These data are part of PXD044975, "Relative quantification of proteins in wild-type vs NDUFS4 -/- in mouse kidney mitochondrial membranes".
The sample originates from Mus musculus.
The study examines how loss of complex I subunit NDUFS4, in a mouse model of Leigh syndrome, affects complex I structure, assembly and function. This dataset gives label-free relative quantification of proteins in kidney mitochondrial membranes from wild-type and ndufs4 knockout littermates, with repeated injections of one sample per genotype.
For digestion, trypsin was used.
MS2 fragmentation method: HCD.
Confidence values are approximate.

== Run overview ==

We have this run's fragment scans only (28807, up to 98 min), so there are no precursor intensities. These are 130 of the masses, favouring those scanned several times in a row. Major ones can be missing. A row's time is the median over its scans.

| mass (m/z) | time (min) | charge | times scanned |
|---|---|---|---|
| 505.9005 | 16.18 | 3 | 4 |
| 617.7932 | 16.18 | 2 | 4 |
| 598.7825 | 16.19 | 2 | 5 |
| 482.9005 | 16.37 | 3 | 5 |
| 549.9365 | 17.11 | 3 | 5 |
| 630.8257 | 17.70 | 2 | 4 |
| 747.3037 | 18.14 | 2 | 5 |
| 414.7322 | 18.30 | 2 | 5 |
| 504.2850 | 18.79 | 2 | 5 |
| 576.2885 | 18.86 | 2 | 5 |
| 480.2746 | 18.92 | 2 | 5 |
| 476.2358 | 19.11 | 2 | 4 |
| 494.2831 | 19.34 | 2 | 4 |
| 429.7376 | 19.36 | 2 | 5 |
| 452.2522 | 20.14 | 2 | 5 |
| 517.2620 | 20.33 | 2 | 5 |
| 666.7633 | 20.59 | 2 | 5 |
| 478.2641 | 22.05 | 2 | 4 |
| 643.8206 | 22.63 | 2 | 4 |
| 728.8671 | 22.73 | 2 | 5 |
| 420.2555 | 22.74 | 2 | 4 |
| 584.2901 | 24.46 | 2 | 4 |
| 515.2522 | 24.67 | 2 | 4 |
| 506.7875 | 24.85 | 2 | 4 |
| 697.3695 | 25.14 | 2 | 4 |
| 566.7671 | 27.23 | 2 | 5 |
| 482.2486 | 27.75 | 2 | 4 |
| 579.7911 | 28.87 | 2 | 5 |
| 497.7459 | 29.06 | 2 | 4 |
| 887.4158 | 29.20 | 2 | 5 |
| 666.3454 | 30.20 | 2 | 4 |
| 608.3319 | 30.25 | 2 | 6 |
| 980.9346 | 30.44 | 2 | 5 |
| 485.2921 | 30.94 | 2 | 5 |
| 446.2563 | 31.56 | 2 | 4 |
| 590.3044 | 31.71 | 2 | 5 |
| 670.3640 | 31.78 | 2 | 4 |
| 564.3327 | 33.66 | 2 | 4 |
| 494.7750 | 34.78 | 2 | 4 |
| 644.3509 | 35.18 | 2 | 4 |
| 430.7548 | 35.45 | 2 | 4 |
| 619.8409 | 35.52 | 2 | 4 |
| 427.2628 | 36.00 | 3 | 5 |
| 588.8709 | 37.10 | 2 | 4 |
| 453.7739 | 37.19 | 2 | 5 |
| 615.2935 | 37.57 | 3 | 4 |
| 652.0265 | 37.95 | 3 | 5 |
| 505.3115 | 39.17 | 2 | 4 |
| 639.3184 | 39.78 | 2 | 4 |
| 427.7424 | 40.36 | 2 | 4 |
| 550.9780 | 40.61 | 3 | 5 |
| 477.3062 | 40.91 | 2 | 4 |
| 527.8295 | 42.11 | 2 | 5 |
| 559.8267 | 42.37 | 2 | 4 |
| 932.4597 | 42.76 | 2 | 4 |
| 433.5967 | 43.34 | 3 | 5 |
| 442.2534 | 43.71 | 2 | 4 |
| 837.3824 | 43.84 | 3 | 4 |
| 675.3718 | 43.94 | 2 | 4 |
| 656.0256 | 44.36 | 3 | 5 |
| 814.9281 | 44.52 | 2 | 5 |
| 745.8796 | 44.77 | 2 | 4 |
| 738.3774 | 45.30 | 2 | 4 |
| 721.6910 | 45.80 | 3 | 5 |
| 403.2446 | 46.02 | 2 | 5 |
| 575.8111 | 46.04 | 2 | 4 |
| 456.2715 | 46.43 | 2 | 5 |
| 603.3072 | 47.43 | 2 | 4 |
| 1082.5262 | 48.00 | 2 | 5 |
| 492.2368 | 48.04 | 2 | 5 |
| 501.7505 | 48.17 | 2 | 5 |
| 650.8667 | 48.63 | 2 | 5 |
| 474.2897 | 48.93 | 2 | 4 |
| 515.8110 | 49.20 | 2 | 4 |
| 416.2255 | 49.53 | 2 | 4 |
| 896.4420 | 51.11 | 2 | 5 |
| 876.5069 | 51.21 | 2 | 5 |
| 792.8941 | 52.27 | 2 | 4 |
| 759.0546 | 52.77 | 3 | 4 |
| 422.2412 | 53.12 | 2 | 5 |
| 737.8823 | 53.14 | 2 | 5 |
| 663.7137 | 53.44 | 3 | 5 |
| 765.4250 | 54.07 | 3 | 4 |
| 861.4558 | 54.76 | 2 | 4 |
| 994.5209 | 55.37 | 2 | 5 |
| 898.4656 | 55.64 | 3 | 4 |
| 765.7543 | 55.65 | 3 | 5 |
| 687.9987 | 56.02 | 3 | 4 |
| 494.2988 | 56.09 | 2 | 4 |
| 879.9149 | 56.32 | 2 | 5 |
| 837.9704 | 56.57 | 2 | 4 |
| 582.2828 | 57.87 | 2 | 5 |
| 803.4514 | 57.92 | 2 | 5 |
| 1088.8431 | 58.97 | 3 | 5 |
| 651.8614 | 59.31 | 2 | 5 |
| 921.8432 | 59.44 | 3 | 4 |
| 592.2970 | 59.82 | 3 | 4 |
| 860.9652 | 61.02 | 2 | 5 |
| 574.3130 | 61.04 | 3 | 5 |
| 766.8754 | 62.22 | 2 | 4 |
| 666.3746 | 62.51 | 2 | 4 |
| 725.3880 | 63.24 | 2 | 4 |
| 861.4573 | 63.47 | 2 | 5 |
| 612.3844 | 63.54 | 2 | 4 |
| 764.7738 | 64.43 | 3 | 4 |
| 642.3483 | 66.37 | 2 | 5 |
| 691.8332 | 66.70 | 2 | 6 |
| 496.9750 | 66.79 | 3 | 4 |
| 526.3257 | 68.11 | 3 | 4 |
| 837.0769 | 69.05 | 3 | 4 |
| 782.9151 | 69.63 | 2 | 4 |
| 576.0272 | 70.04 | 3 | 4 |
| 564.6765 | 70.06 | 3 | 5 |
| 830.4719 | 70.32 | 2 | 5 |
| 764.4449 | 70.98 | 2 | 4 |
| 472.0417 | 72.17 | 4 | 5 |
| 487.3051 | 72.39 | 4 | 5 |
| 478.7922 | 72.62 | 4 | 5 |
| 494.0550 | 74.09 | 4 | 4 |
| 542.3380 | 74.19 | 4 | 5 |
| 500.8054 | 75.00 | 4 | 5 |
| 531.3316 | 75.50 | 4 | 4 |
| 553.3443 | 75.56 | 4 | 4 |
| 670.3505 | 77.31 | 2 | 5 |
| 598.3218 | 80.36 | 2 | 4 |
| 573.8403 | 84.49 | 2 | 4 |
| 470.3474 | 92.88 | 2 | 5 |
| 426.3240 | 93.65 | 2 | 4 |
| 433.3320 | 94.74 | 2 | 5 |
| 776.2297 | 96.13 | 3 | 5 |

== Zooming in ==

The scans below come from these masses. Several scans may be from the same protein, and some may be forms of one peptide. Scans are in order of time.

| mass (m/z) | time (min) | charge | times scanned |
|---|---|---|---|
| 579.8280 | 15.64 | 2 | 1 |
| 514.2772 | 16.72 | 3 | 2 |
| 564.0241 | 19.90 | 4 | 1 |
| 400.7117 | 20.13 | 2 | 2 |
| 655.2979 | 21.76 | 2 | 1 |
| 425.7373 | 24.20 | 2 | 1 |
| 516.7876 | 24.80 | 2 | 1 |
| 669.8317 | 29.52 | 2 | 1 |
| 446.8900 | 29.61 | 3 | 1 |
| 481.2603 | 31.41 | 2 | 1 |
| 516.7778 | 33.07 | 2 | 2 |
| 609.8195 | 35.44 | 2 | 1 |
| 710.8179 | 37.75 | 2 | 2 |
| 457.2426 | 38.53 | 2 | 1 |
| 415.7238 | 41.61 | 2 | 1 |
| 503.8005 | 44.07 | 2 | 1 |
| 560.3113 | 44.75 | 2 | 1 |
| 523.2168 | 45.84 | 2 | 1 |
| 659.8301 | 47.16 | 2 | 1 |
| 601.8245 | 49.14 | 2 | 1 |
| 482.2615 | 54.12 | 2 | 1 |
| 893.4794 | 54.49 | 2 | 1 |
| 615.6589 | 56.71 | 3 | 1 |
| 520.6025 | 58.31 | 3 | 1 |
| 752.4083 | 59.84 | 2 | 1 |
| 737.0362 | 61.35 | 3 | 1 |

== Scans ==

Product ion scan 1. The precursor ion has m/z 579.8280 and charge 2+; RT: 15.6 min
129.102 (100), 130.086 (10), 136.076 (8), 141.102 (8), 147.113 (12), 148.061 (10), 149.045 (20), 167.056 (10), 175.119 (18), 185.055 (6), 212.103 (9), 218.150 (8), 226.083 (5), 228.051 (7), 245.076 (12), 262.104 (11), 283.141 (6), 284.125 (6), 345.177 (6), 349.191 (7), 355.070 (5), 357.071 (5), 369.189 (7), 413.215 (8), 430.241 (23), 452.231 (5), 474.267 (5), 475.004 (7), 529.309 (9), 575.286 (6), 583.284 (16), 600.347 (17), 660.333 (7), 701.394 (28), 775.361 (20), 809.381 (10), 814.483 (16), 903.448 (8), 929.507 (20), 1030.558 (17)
Candidate: KTDLTAVPASR
How sure: confident
Labelled peaks:
y7 701.394
y4 430.241
y9 929.507
y1 175.119
y10 1030.558
y6 600.347
y8 814.483
y5 529.309
y4-NH3 413.215
b3 345.177

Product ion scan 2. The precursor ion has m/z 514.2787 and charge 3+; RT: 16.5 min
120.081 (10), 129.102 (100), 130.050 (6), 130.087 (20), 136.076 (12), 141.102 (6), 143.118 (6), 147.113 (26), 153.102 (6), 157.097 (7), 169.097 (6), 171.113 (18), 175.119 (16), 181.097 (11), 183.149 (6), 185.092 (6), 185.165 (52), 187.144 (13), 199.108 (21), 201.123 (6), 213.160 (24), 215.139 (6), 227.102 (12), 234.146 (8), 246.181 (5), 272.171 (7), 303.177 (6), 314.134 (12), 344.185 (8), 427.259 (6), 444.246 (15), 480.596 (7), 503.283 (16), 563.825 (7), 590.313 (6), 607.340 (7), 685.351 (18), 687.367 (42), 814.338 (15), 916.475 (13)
Candidate: TPESPTIKPSPTASK
How sure: confident
Labelled peaks:
y1-H2O 129.102
y7 687.367
y1 147.113
b2 199.108
y1-NH3 130.087
a2 171.113
y5 503.283
int PES 314.134
b2-H2O 181.097
y2 234.146
y7^2 344.185
y12^2 607.340
y11^2 563.825
y14^3 480.596
y6 590.313

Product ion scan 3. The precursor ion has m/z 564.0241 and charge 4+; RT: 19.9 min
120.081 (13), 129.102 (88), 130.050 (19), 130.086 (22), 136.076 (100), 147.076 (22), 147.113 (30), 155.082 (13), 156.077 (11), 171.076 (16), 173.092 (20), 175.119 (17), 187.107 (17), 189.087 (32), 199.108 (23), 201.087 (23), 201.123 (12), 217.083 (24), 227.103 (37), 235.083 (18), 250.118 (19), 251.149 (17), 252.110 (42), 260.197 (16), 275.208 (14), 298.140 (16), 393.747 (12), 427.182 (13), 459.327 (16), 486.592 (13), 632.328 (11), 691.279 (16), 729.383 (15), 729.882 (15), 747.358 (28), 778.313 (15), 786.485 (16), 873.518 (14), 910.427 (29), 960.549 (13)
Candidate: NHPGSDTSPEAEASSGGGGVALKK
How sure: probable
Labelled peaks:
y1-H2O 129.102
b2 252.110
y1 147.113
y1-NH3 130.086
b2-NH3 235.083
y9 786.485
int PEA 298.140
b7-H2O 691.279
y4 459.327
y16^2 isotope 729.882
b8-H2O 778.313
y16^2 729.383
y2 275.208
y10 873.518
int PEAE 427.182
y11 960.549
y16^3 486.592
y9^2 393.747

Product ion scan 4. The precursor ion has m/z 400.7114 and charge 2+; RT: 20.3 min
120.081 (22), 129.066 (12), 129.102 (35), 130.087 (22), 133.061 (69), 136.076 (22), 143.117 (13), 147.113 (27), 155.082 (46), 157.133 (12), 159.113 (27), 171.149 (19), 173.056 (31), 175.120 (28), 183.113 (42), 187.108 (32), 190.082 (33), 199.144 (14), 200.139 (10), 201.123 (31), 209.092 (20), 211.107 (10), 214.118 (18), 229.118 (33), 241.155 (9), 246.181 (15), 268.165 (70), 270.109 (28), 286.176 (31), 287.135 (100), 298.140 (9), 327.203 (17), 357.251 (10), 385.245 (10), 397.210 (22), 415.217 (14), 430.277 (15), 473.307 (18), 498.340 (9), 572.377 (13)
Candidate: VSVVEPGN
How sure: confident
Labelled peaks:
y3 287.135
b3-H2O 268.165
y1 133.061
int PG 155.082
y2 190.082
int VE 229.118
b2 187.108
int VE-CO 201.123
b3 286.176
y2-NH3 173.056
y3-NH3 270.109
a2 159.113
int VV-CO 171.149
int VV 199.144
int SVVE 415.217
b4 385.245
int VE-H2O 211.107
a4 357.251

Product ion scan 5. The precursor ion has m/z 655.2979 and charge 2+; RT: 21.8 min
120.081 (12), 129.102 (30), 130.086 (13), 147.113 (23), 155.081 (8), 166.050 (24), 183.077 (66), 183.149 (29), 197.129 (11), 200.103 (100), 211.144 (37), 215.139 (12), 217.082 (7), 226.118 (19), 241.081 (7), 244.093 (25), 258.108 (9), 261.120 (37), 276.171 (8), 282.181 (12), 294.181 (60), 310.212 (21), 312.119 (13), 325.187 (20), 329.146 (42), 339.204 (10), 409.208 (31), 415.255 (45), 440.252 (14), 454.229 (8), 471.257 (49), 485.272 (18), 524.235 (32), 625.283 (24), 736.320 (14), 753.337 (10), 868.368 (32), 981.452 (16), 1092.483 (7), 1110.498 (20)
Candidate: AQEIDQTN(deam)DFK
How sure: confident
Labelled peaks:
b2 200.103
b2-NH3 183.077
y2 294.181
b3 329.146
y4 524.235
y7 868.368
y3 409.208
y1-H2O 129.102
int DQ 244.093
y5 625.283
y1 147.113
y9 1110.498
y8 981.452
y6-NH3 736.320
y1-NH3 130.086
b3-NH3 312.119
imm. F 120.081
y6 753.337
int QE 258.108
y2-H2O 276.171
int TN(deam) 217.082
y9-H2O 1092.483

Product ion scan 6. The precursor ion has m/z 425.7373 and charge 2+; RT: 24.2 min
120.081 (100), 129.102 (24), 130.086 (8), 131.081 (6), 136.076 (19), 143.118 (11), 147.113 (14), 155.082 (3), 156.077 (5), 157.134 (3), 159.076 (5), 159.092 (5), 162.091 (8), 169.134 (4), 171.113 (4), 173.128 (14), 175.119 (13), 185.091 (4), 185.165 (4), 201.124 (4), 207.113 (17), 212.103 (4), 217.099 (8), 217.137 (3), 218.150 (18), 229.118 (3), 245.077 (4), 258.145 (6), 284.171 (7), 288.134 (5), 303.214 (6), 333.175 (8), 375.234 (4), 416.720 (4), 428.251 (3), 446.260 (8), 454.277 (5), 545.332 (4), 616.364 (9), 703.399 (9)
Candidate: FSAVIDAK
How sure: confident
Labelled peaks:
imm. F 120.081
y1-H2O 129.102
y2 218.150
a2 207.113
y1 147.113
int AV-CO 143.118
y6 616.364
y7 703.399
y3 333.175
b2-H2O 217.099
y1-NH3 130.086
y4 446.260
int SAV 258.145
int SA-CO 131.081
b3-H2O 288.134
int SA 159.076
y2-NH3 201.124
y5 545.332
int AV 171.113
int ID 229.118
y4-H2O 428.251

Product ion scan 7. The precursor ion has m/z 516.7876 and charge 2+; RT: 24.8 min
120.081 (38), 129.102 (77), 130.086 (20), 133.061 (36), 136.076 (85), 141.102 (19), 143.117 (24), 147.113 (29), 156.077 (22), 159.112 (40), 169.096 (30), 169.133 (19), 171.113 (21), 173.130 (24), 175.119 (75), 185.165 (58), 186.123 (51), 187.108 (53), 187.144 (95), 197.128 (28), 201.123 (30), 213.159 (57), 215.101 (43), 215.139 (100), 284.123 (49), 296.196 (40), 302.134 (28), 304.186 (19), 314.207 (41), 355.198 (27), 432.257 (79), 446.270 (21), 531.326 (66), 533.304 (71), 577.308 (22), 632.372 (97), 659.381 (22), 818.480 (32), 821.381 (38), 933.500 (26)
Candidate: VDSVVSGTLR
How sure: confident
Labelled peaks:
y6 632.372
y1 175.119
y5 533.304
a2 187.108
b3-H2O 284.123
b2 215.101
y8 818.480
b3 302.134
y9 933.500
y4 446.270

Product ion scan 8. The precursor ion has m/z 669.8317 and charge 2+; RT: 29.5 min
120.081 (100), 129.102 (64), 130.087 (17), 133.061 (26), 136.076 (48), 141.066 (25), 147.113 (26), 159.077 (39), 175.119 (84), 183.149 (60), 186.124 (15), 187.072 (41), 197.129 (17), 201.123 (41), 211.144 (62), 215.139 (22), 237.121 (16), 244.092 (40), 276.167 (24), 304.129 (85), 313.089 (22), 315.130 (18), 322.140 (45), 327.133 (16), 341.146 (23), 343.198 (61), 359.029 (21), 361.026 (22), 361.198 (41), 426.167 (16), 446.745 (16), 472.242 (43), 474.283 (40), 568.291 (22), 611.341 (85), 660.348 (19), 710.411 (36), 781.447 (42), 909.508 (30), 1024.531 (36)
Candidate: GEQDQAVHLWR
How sure: confident
Labelled peaks:
y4 611.341
y1 175.119
y6 781.447
b2 187.072
y2 361.198
y3 474.283
a2 159.077
y8 1024.531
y5 710.411
y7 909.508
y9-NH3^2 568.291
b3 315.130
y7-NH3^2 446.745

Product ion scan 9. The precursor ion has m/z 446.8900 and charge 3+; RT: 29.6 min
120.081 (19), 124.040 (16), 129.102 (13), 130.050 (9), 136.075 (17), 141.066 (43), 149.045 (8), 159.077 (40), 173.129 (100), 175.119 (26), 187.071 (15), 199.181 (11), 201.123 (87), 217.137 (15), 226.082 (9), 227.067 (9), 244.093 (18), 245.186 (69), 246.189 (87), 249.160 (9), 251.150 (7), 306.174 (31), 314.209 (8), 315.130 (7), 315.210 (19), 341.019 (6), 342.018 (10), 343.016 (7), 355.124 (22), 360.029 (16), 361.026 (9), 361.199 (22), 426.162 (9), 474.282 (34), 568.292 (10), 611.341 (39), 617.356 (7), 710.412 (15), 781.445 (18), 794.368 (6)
The same neutral mass as scan 8, in a different charge state and at about the same time. The peaks in common include that scan's b2, b3, y1, y2, y3, y4, y5 and y6.
Candidate: GEQDQAVHLWR
How sure: confident
Labelled peaks:
a2 159.077
y4 611.341
y3 474.282
y4^2 306.174
y1 175.119
y2 361.199
y6 781.445
b2 187.071
y5 710.412
b3 315.130

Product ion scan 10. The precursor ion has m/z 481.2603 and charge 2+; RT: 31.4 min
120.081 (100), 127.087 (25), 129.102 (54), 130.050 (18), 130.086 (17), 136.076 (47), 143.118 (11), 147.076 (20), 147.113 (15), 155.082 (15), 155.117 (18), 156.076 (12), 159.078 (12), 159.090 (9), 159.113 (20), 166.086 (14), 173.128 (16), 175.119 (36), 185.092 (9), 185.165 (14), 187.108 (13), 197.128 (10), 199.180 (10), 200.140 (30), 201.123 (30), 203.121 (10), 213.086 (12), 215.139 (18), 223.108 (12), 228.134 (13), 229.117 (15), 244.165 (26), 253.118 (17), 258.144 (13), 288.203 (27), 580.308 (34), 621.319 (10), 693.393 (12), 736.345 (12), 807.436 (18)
Candidate: GPNIYELR
How sure: confident
Labelled peaks:
imm. Y 136.076
y1 175.119
y4 580.308
y2 288.203
a2 127.087
y6 807.436
b2 155.082
y5 693.393

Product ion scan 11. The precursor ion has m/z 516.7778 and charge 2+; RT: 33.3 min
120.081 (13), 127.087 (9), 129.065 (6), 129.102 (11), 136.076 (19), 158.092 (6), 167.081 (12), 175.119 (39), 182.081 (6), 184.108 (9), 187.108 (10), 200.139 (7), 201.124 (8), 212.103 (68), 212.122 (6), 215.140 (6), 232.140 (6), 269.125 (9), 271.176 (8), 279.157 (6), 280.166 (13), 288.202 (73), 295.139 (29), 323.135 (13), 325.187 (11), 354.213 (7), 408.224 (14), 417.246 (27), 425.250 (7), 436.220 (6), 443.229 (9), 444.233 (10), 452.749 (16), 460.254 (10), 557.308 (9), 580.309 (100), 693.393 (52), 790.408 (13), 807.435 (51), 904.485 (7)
Relative to scan 10, this peptide measures about 71.03 Da heavier. The peaks in common include scan 10's y1, y2, y4, y5 and y6.
Candidate: AGPNIYELR
How sure: confident
Labelled peaks:
y4 580.309
y2 288.202
int PN 212.103
y5 693.393
y6 807.435
y1 175.119
y3 417.246
imm. Y 136.076
y7^2 452.749
b4-NH3 323.135
y6-NH3 790.408
int PNI 325.187
y7-NH3^2 444.233
int PN-CO 184.108
int GPN 269.125
y2-NH3 271.176
y7 904.485
y1-NH3 158.092
b2 129.065
b5-NH3 436.220

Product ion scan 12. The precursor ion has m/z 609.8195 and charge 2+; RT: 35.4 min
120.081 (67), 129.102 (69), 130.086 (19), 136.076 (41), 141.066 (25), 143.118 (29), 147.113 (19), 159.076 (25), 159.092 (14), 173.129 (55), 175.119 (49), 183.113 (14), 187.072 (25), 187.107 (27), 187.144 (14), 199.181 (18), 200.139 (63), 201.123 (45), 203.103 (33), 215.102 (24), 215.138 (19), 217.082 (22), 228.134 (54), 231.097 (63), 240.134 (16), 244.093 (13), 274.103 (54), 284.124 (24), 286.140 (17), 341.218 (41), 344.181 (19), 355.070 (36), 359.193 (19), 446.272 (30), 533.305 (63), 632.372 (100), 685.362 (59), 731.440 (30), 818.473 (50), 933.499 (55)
Compared with scan 7, this peptide measures about 186.06 Da heavier. Shared peaks include scan 7's y1, y4, y5, y6, y8 and y9.
Candidate: ADVDSVVSGTLR
How sure: confident
Labelled peaks:
y6 632.372
y5 533.305
y9 933.499
y8 818.473
y1 175.119
y7 731.440
y4 446.272
b2 187.072
a2 159.076
int SGTL 359.193
b3 286.140

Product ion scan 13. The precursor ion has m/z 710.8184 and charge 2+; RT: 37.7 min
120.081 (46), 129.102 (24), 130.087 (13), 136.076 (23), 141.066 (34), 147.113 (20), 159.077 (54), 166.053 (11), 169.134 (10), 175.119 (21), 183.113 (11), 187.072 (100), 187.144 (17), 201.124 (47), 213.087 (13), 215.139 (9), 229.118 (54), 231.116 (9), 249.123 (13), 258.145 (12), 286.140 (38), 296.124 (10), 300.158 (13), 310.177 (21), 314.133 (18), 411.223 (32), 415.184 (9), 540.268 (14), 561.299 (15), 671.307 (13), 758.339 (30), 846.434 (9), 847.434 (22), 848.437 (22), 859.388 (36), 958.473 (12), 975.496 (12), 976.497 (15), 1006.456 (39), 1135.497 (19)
Candidate: GEVEFTSMETYK
How sure: confident
Labelled peaks:
b2 187.072
a2 159.077
int EV 229.118
int EV-CO 201.124
imm. F 120.081
y8 1006.456
b3 286.140
y7 859.388
y3 411.223
y6 758.339
y1-H2O 129.102
imm. Y 136.076
y2 310.177
y1 147.113
y9 1135.497
y4 540.268
y1-NH3 130.087
y5 671.307
int FT 249.123
a3 258.145
b4 415.184

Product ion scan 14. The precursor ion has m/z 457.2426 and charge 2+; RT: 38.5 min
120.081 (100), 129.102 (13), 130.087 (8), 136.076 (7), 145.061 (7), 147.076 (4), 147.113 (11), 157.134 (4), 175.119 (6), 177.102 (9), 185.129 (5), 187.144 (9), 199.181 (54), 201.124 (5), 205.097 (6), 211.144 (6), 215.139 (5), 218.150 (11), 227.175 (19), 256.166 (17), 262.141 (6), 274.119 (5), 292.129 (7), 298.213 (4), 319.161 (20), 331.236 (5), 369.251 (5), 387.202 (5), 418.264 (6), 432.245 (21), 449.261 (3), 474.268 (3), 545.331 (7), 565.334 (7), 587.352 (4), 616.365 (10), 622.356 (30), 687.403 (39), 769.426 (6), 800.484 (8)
Candidate: SGFGFSLAK
How sure: confident
Labelled peaks:
imm. F 120.081
y6 622.356
y1-H2O 129.102
y2 218.150
y1 147.113
int GF-CO 177.102
y1-NH3 130.087
b3 292.129
b2 145.061
y5 565.334
int GF 205.097
y4 418.264
y7 769.426
y2-NH3 201.124
b3-H2O 274.119
y3 331.236
int LA 185.129
int LA-CO 157.134

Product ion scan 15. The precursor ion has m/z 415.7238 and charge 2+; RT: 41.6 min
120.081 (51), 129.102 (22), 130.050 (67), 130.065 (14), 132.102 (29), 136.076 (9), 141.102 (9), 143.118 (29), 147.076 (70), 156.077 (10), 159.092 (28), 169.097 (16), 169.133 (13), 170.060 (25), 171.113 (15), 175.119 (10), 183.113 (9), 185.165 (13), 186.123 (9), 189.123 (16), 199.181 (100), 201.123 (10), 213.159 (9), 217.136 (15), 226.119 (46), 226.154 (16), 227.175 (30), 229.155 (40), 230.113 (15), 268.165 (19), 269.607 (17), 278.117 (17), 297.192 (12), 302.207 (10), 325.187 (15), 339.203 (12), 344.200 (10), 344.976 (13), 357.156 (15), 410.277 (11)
Candidate: WTSPQVI
How sure: unlikely
Labelled peaks:
y1 132.102
imm. W 159.092
b3-H2O 357.156
y2-H2O 213.159

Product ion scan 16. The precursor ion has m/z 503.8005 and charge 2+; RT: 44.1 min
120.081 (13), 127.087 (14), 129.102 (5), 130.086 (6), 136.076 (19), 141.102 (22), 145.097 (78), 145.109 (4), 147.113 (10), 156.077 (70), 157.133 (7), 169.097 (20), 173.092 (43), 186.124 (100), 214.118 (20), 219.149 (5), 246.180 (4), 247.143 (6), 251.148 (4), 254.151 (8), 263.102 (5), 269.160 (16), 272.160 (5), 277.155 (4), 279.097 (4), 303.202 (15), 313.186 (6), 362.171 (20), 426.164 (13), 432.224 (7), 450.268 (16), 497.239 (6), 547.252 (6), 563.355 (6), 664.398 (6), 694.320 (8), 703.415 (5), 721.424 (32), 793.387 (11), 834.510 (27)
Candidate: TALGTIFGVK
How sure: confident
Labelled peaks:
a2 145.097
b2 173.092
y7 721.424
y8 834.510
y4 450.268
y3 303.202
imm. F 120.081
y1 147.113
int LGT-H2O 254.151
y1-NH3 130.086
y6 664.398
y5 563.355
y1-H2O 129.102
int LGT 272.160
y7-H2O 703.415
y2 246.180

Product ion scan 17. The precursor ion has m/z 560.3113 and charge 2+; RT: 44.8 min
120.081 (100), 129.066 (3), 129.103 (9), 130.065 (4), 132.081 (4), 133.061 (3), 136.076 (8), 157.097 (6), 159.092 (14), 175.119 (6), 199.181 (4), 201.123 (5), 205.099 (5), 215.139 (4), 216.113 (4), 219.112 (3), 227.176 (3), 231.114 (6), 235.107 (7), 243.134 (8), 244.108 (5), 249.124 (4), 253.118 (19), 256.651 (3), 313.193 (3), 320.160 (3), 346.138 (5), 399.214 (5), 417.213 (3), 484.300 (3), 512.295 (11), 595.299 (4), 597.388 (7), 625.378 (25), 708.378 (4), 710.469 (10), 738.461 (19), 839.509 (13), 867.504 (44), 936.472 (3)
Candidate: RNQLLLEFS
How sure: confident
Labelled peaks:
imm. F 120.081
b7 867.504
b5 625.378
y2 253.118
b6 738.461
a7 839.509
b4 512.295
a6 710.469
int LE 243.134
a5 597.388
y2-H2O 235.107
b3 399.214
int LE-CO 215.139
int LL-CO 199.181
int LL 227.176
b5^2 313.193
a4 484.300
b4^2 256.651

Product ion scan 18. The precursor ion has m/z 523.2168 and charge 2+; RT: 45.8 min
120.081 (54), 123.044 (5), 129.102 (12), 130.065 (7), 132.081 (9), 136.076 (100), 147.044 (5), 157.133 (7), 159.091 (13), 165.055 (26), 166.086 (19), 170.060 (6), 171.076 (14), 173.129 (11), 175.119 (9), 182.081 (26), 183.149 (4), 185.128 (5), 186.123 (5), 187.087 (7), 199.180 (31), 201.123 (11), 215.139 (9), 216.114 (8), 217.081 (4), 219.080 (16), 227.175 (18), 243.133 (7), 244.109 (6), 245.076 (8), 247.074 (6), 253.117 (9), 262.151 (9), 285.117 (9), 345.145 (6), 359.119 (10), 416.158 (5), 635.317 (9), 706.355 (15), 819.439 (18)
Candidate: GWDENVYY
How sure: unlikely
Labelled peaks:
imm. Y 136.076
y1 182.081
imm. W 159.091
int DEN 359.119
a2 216.114
y2 345.145
b2 244.109

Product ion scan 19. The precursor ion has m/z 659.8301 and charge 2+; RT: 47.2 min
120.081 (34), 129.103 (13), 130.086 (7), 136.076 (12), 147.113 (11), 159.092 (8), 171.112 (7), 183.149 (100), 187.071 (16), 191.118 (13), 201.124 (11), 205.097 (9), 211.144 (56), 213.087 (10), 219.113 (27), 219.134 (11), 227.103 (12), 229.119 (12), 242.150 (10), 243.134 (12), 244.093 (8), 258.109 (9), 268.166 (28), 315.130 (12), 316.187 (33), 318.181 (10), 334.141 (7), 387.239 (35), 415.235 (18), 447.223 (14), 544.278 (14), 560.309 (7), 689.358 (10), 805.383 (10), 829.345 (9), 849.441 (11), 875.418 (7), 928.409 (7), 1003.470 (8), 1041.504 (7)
Candidate: FAVELEGEQPIS
How sure: confident
Labelled peaks:
imm. F 120.081
y3 316.187
b2 219.113
b4 447.223
a2 191.118
int GEQ 315.130
y2 219.134
y2-H2O 201.124
b3 318.181
b6 689.358
b9 1003.470
b8 875.418
b5 560.309

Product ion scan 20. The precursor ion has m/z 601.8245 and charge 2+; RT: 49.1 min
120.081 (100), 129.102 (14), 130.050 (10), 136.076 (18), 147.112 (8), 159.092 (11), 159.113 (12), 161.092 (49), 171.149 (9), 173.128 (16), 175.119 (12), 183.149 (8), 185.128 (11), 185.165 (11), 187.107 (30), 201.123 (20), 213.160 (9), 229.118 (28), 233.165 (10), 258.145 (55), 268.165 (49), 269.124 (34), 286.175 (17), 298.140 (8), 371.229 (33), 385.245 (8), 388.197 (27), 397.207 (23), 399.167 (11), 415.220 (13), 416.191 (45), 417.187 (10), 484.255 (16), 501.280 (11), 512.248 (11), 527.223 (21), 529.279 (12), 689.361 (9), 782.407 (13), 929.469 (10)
Relative to scan 4, the neutral mass is about 402.23 Da heavier. Shared peaks include scan 4's b2, b3 and b4. Shifted by that mass: that scan's y3 to 689.361 (y7 here).
Candidate: VSVVEPGNFIAA
How sure: confident
Labelled peaks:
imm. F 120.081
b3-H2O 268.165
y2 161.092
int PGNF 416.191
int PGN 269.124
b2 187.107
b3 286.175
int SVVE 415.220
b8 782.407
int PGNFI 529.279
a2 159.113
b9 929.469
y7 689.361
b4 385.245

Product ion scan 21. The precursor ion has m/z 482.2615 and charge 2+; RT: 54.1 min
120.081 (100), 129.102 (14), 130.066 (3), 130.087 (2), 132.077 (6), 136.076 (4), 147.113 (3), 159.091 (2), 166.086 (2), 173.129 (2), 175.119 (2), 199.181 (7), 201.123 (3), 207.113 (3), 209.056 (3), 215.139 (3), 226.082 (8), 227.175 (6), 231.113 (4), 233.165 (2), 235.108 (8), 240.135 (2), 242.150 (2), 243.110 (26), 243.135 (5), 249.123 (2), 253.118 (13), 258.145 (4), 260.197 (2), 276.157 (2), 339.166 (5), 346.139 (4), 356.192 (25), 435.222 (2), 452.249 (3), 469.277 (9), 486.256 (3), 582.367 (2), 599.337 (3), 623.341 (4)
Relative to scan 17, the neutral mass is about 156.10 Da lighter. The peaks in common include that scan's y2. Moved by the same mass: that scan's b3 to 243.110 (b2 here), b4 to 356.192 (b3 here), b5 to 469.277 (b4 here), b6 to 582.367 (b5 here).
Candidate: NQLLLEFS
How sure: confident
Labelled peaks:
imm. F 120.081
b2 243.110
b3 356.192
y2 253.118
b4 469.277
y2-H2O 235.108
b2-NH3 226.082
int LL-CO 199.181
int LL 227.175
b3-NH3 339.166
int LE 243.135
b4-NH3 452.249
int LE-CO 215.139
b5 582.367
int QL 242.150

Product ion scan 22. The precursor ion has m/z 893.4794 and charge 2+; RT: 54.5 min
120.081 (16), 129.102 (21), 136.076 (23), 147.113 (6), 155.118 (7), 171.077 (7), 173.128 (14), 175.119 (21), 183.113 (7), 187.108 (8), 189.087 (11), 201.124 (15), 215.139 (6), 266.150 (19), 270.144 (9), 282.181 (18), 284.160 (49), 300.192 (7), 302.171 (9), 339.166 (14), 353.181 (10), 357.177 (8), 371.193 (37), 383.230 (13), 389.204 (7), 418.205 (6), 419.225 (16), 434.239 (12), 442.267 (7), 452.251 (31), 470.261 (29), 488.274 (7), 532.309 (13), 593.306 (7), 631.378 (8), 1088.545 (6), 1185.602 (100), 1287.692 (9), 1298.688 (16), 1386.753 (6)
Candidate: STLSVIPSGVQWIQDR
How sure: confident
Labelled peaks:
y10 1185.602
b3-H2O 284.160
b4-H2O 371.193
b5-H2O 470.261
y1 175.119
int LSV-H2O 282.181
y11 1298.688
int LS 201.124
int LS-CO 173.128
b2 189.087
b3 302.171
int IQD 357.177
int SV 187.108
int LSV 300.192
y10^2 593.306
int LS-H2O 183.113
b2-H2O 171.077
b5 488.274
b4 389.204
y3 418.205
int TL 215.139
y9 1088.545

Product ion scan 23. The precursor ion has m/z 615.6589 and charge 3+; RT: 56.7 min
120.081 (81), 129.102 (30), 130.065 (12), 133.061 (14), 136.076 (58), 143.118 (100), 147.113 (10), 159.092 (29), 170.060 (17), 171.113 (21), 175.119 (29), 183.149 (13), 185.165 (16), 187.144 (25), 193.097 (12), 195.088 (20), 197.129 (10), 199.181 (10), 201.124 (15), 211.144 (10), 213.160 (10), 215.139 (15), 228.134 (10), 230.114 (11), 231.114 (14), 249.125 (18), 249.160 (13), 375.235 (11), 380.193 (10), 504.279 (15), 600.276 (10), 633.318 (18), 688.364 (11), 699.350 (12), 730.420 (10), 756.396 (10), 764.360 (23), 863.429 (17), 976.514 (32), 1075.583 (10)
Candidate: GLGYLEHVLVMEEISR
How sure: confident
Labelled peaks:
a2 143.118
imm. Y 136.076
y8 976.514
y1 175.119
y6 764.360
b2 171.113
y7 863.429
int VL-CO 185.165
int IS 201.124
b5 504.279
int VM 231.114
y3 375.235
int LEH 380.193
y9 1075.583
b3 228.134
int VL 213.160

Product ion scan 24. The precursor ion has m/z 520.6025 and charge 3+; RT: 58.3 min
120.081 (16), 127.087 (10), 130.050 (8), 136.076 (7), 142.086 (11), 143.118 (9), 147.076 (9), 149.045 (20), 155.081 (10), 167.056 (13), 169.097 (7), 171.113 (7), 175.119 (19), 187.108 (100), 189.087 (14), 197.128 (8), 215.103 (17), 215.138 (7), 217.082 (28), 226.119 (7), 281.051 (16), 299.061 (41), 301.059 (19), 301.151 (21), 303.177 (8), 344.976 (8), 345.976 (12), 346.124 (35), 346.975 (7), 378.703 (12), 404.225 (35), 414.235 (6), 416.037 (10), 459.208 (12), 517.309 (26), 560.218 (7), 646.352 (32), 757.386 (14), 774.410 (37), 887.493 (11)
Candidate: DVSEELIQEITQR
How sure: confident
Labelled peaks:
a2 187.108
y6 774.410
y3 404.225
int SEE 346.124
y5 646.352
int SE 217.082
y4 517.309
y1 175.119
b2 215.103
int SE-CO 189.087
y6-NH3 757.386
int SEEL 459.208
y6-H2O^2 378.703
y7 887.493
int IT-H2O 197.128
y2 303.177
b5 560.218
int IT 215.138

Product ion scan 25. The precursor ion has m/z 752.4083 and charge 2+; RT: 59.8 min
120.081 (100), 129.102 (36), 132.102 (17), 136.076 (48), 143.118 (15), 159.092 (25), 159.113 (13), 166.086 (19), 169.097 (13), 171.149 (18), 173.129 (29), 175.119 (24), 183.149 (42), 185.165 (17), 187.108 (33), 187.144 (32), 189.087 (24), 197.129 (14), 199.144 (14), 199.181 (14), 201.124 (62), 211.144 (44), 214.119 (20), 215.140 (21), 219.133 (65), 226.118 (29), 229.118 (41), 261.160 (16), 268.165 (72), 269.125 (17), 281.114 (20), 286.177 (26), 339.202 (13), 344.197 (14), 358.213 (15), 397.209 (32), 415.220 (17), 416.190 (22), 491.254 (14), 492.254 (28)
Candidate: VSVVEPGNFIAATSL
How sure: possible
Labelled peaks:
imm. F 120.081
b3-H2O 268.165
y2 219.133
y2-H2O 201.124
b2 187.108
b3 286.177
int PGNF 416.190
int SVVE 415.220
int PGN 269.125
y1 132.102
a2 159.113
b2-H2O 169.097

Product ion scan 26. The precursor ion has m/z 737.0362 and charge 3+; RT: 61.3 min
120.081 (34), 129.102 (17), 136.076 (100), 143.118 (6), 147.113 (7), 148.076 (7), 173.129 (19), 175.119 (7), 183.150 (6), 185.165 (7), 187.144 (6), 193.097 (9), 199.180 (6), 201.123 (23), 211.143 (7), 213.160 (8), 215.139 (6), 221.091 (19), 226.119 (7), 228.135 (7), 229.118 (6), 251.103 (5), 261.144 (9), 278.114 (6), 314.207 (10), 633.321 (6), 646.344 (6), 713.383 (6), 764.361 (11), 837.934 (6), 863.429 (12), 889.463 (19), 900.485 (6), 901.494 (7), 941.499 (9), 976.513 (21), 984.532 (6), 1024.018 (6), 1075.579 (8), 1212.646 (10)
Compared with scan 23, this peptide measures about 364.13 Da heavier. Recurring here: that scan's y1, y6, y7, y8 and y9.
Candidate: YGGSGLGYLEHVLVMEEISR
How sure: confident
Labelled peaks:
imm. Y 136.076
int IS 201.123
y8 976.513
int IS-CO 173.129
b2 221.091
y7 863.429
y6 764.361
y10 1212.646
a2 193.097
y9 1075.579
int VL 213.160
int VL-CO 185.165
y1 175.119
int GLG 228.135
b3 278.114
y5 633.321
y14^2 837.934

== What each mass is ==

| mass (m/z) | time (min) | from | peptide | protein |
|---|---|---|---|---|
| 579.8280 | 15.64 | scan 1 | KTDLTAVPASR | Ivd |
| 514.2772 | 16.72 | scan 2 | TPESPTIKPSPTASK | Prdx3 |
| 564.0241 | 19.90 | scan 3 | NHPGSDTSPEAEASSGGGGVALKK | Slc7a8 |
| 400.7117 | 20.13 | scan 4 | VSVVEPGN | Bdh1 |
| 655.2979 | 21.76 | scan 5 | AQEIDQTN(deam)DFK | Ivd |
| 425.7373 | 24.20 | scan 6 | FSAVIDAK | Aldh4a1 |
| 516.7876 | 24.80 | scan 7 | VDSVVSGTLR | Aldh4a1 |
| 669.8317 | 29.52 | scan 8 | GEQDQAVHLWR | Nipsnap1 (or a close relative) |
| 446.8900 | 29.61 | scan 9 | GEQDQAVHLWR | Nipsnap1 (or a close relative) |
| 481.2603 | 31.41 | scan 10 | GPNIYELR | Nipsnap1 (or a close relative) |
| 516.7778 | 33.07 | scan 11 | AGPNIYELR | Nipsnap1 |
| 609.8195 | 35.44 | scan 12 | ADVDSVVSGTLR | Aldh4a1 |
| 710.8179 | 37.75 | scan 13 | GEVEFTSMETYK | Bdh1 |
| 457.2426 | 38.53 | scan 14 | SGFGFSLAK | Bdh1 |
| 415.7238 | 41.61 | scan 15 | WTSPQVI (only a guess) | Aldh4a1, if the peptide is right |
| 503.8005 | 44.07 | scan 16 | TALGTIFGVK | Sqor |
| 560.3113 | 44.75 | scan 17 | RNQLLLEFS | Nipsnap1 |
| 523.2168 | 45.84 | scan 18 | GWDENVYY (only a guess) | Nipsnap1, if the peptide is right |
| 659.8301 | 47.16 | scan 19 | FAVELEGEQPIS | Aldh4a1 |
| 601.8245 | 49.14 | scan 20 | VSVVEPGNFIAA | Bdh1 |
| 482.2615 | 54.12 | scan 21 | NQLLLEFS | Nipsnap1 (or a close relative) |
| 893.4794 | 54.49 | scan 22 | STLSVIPSGVQWIQDR | Sqor |
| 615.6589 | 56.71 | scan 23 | GLGYLEHVLVMEEISR | Ivd |
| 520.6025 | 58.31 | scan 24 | DVSEELIQEITQR | Rdx |
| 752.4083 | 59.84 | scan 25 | VSVVEPGNFIAATSL (only a guess) | Bdh1, if the peptide is right |
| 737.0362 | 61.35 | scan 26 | YGGSGLGYLEHVLVMEEISR | Ivd |

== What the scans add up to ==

- Scans 1, 5, 23 and 26: 4 peptides of Isovaleryl-CoA dehydrogenase, mitochondrial (Ivd, Q9JHI5). These scans cover residues 66-76, 99-118 and 211-221 of its 424 residues.
- Scans 4, 13, 14 and 20: 4 peptides of D-beta-hydroxybutyrate dehydrogenase, mitochondrial (Bdh1, Q80XN0). These scans cover residues 65-73, 151-162 and 233-244 of its 343 residues. Scan 25 may belong here too.
- Scans 6, 7, 12 and 19: 4 peptides of Delta-1-pyrroline-5-carboxylate dehydrogenase, mitochondrial (Aldh4a1, Q8CHT0). These scans cover residues 175-186, 326-337 and 387-394 of its 562 residues. Scan 15 may belong here too.
- Scans 8, 9, 10, 11, 17 and 21: 5 peptides of Protein NipSnap homolog 1 (Nipsnap1, O55125). These scans cover residues 117-127, 163-171 and 180-188 of its 284 residues. 3 of the peptides could also come from a close relative. Scan 18 may belong here too.
- Scans 16 and 22: 2 peptides of Sulfide:quinone oxidoreductase, mitochondrial (Sqor, Q9R112). These scans cover residues 102-117 and 231-240 of its 450 residues.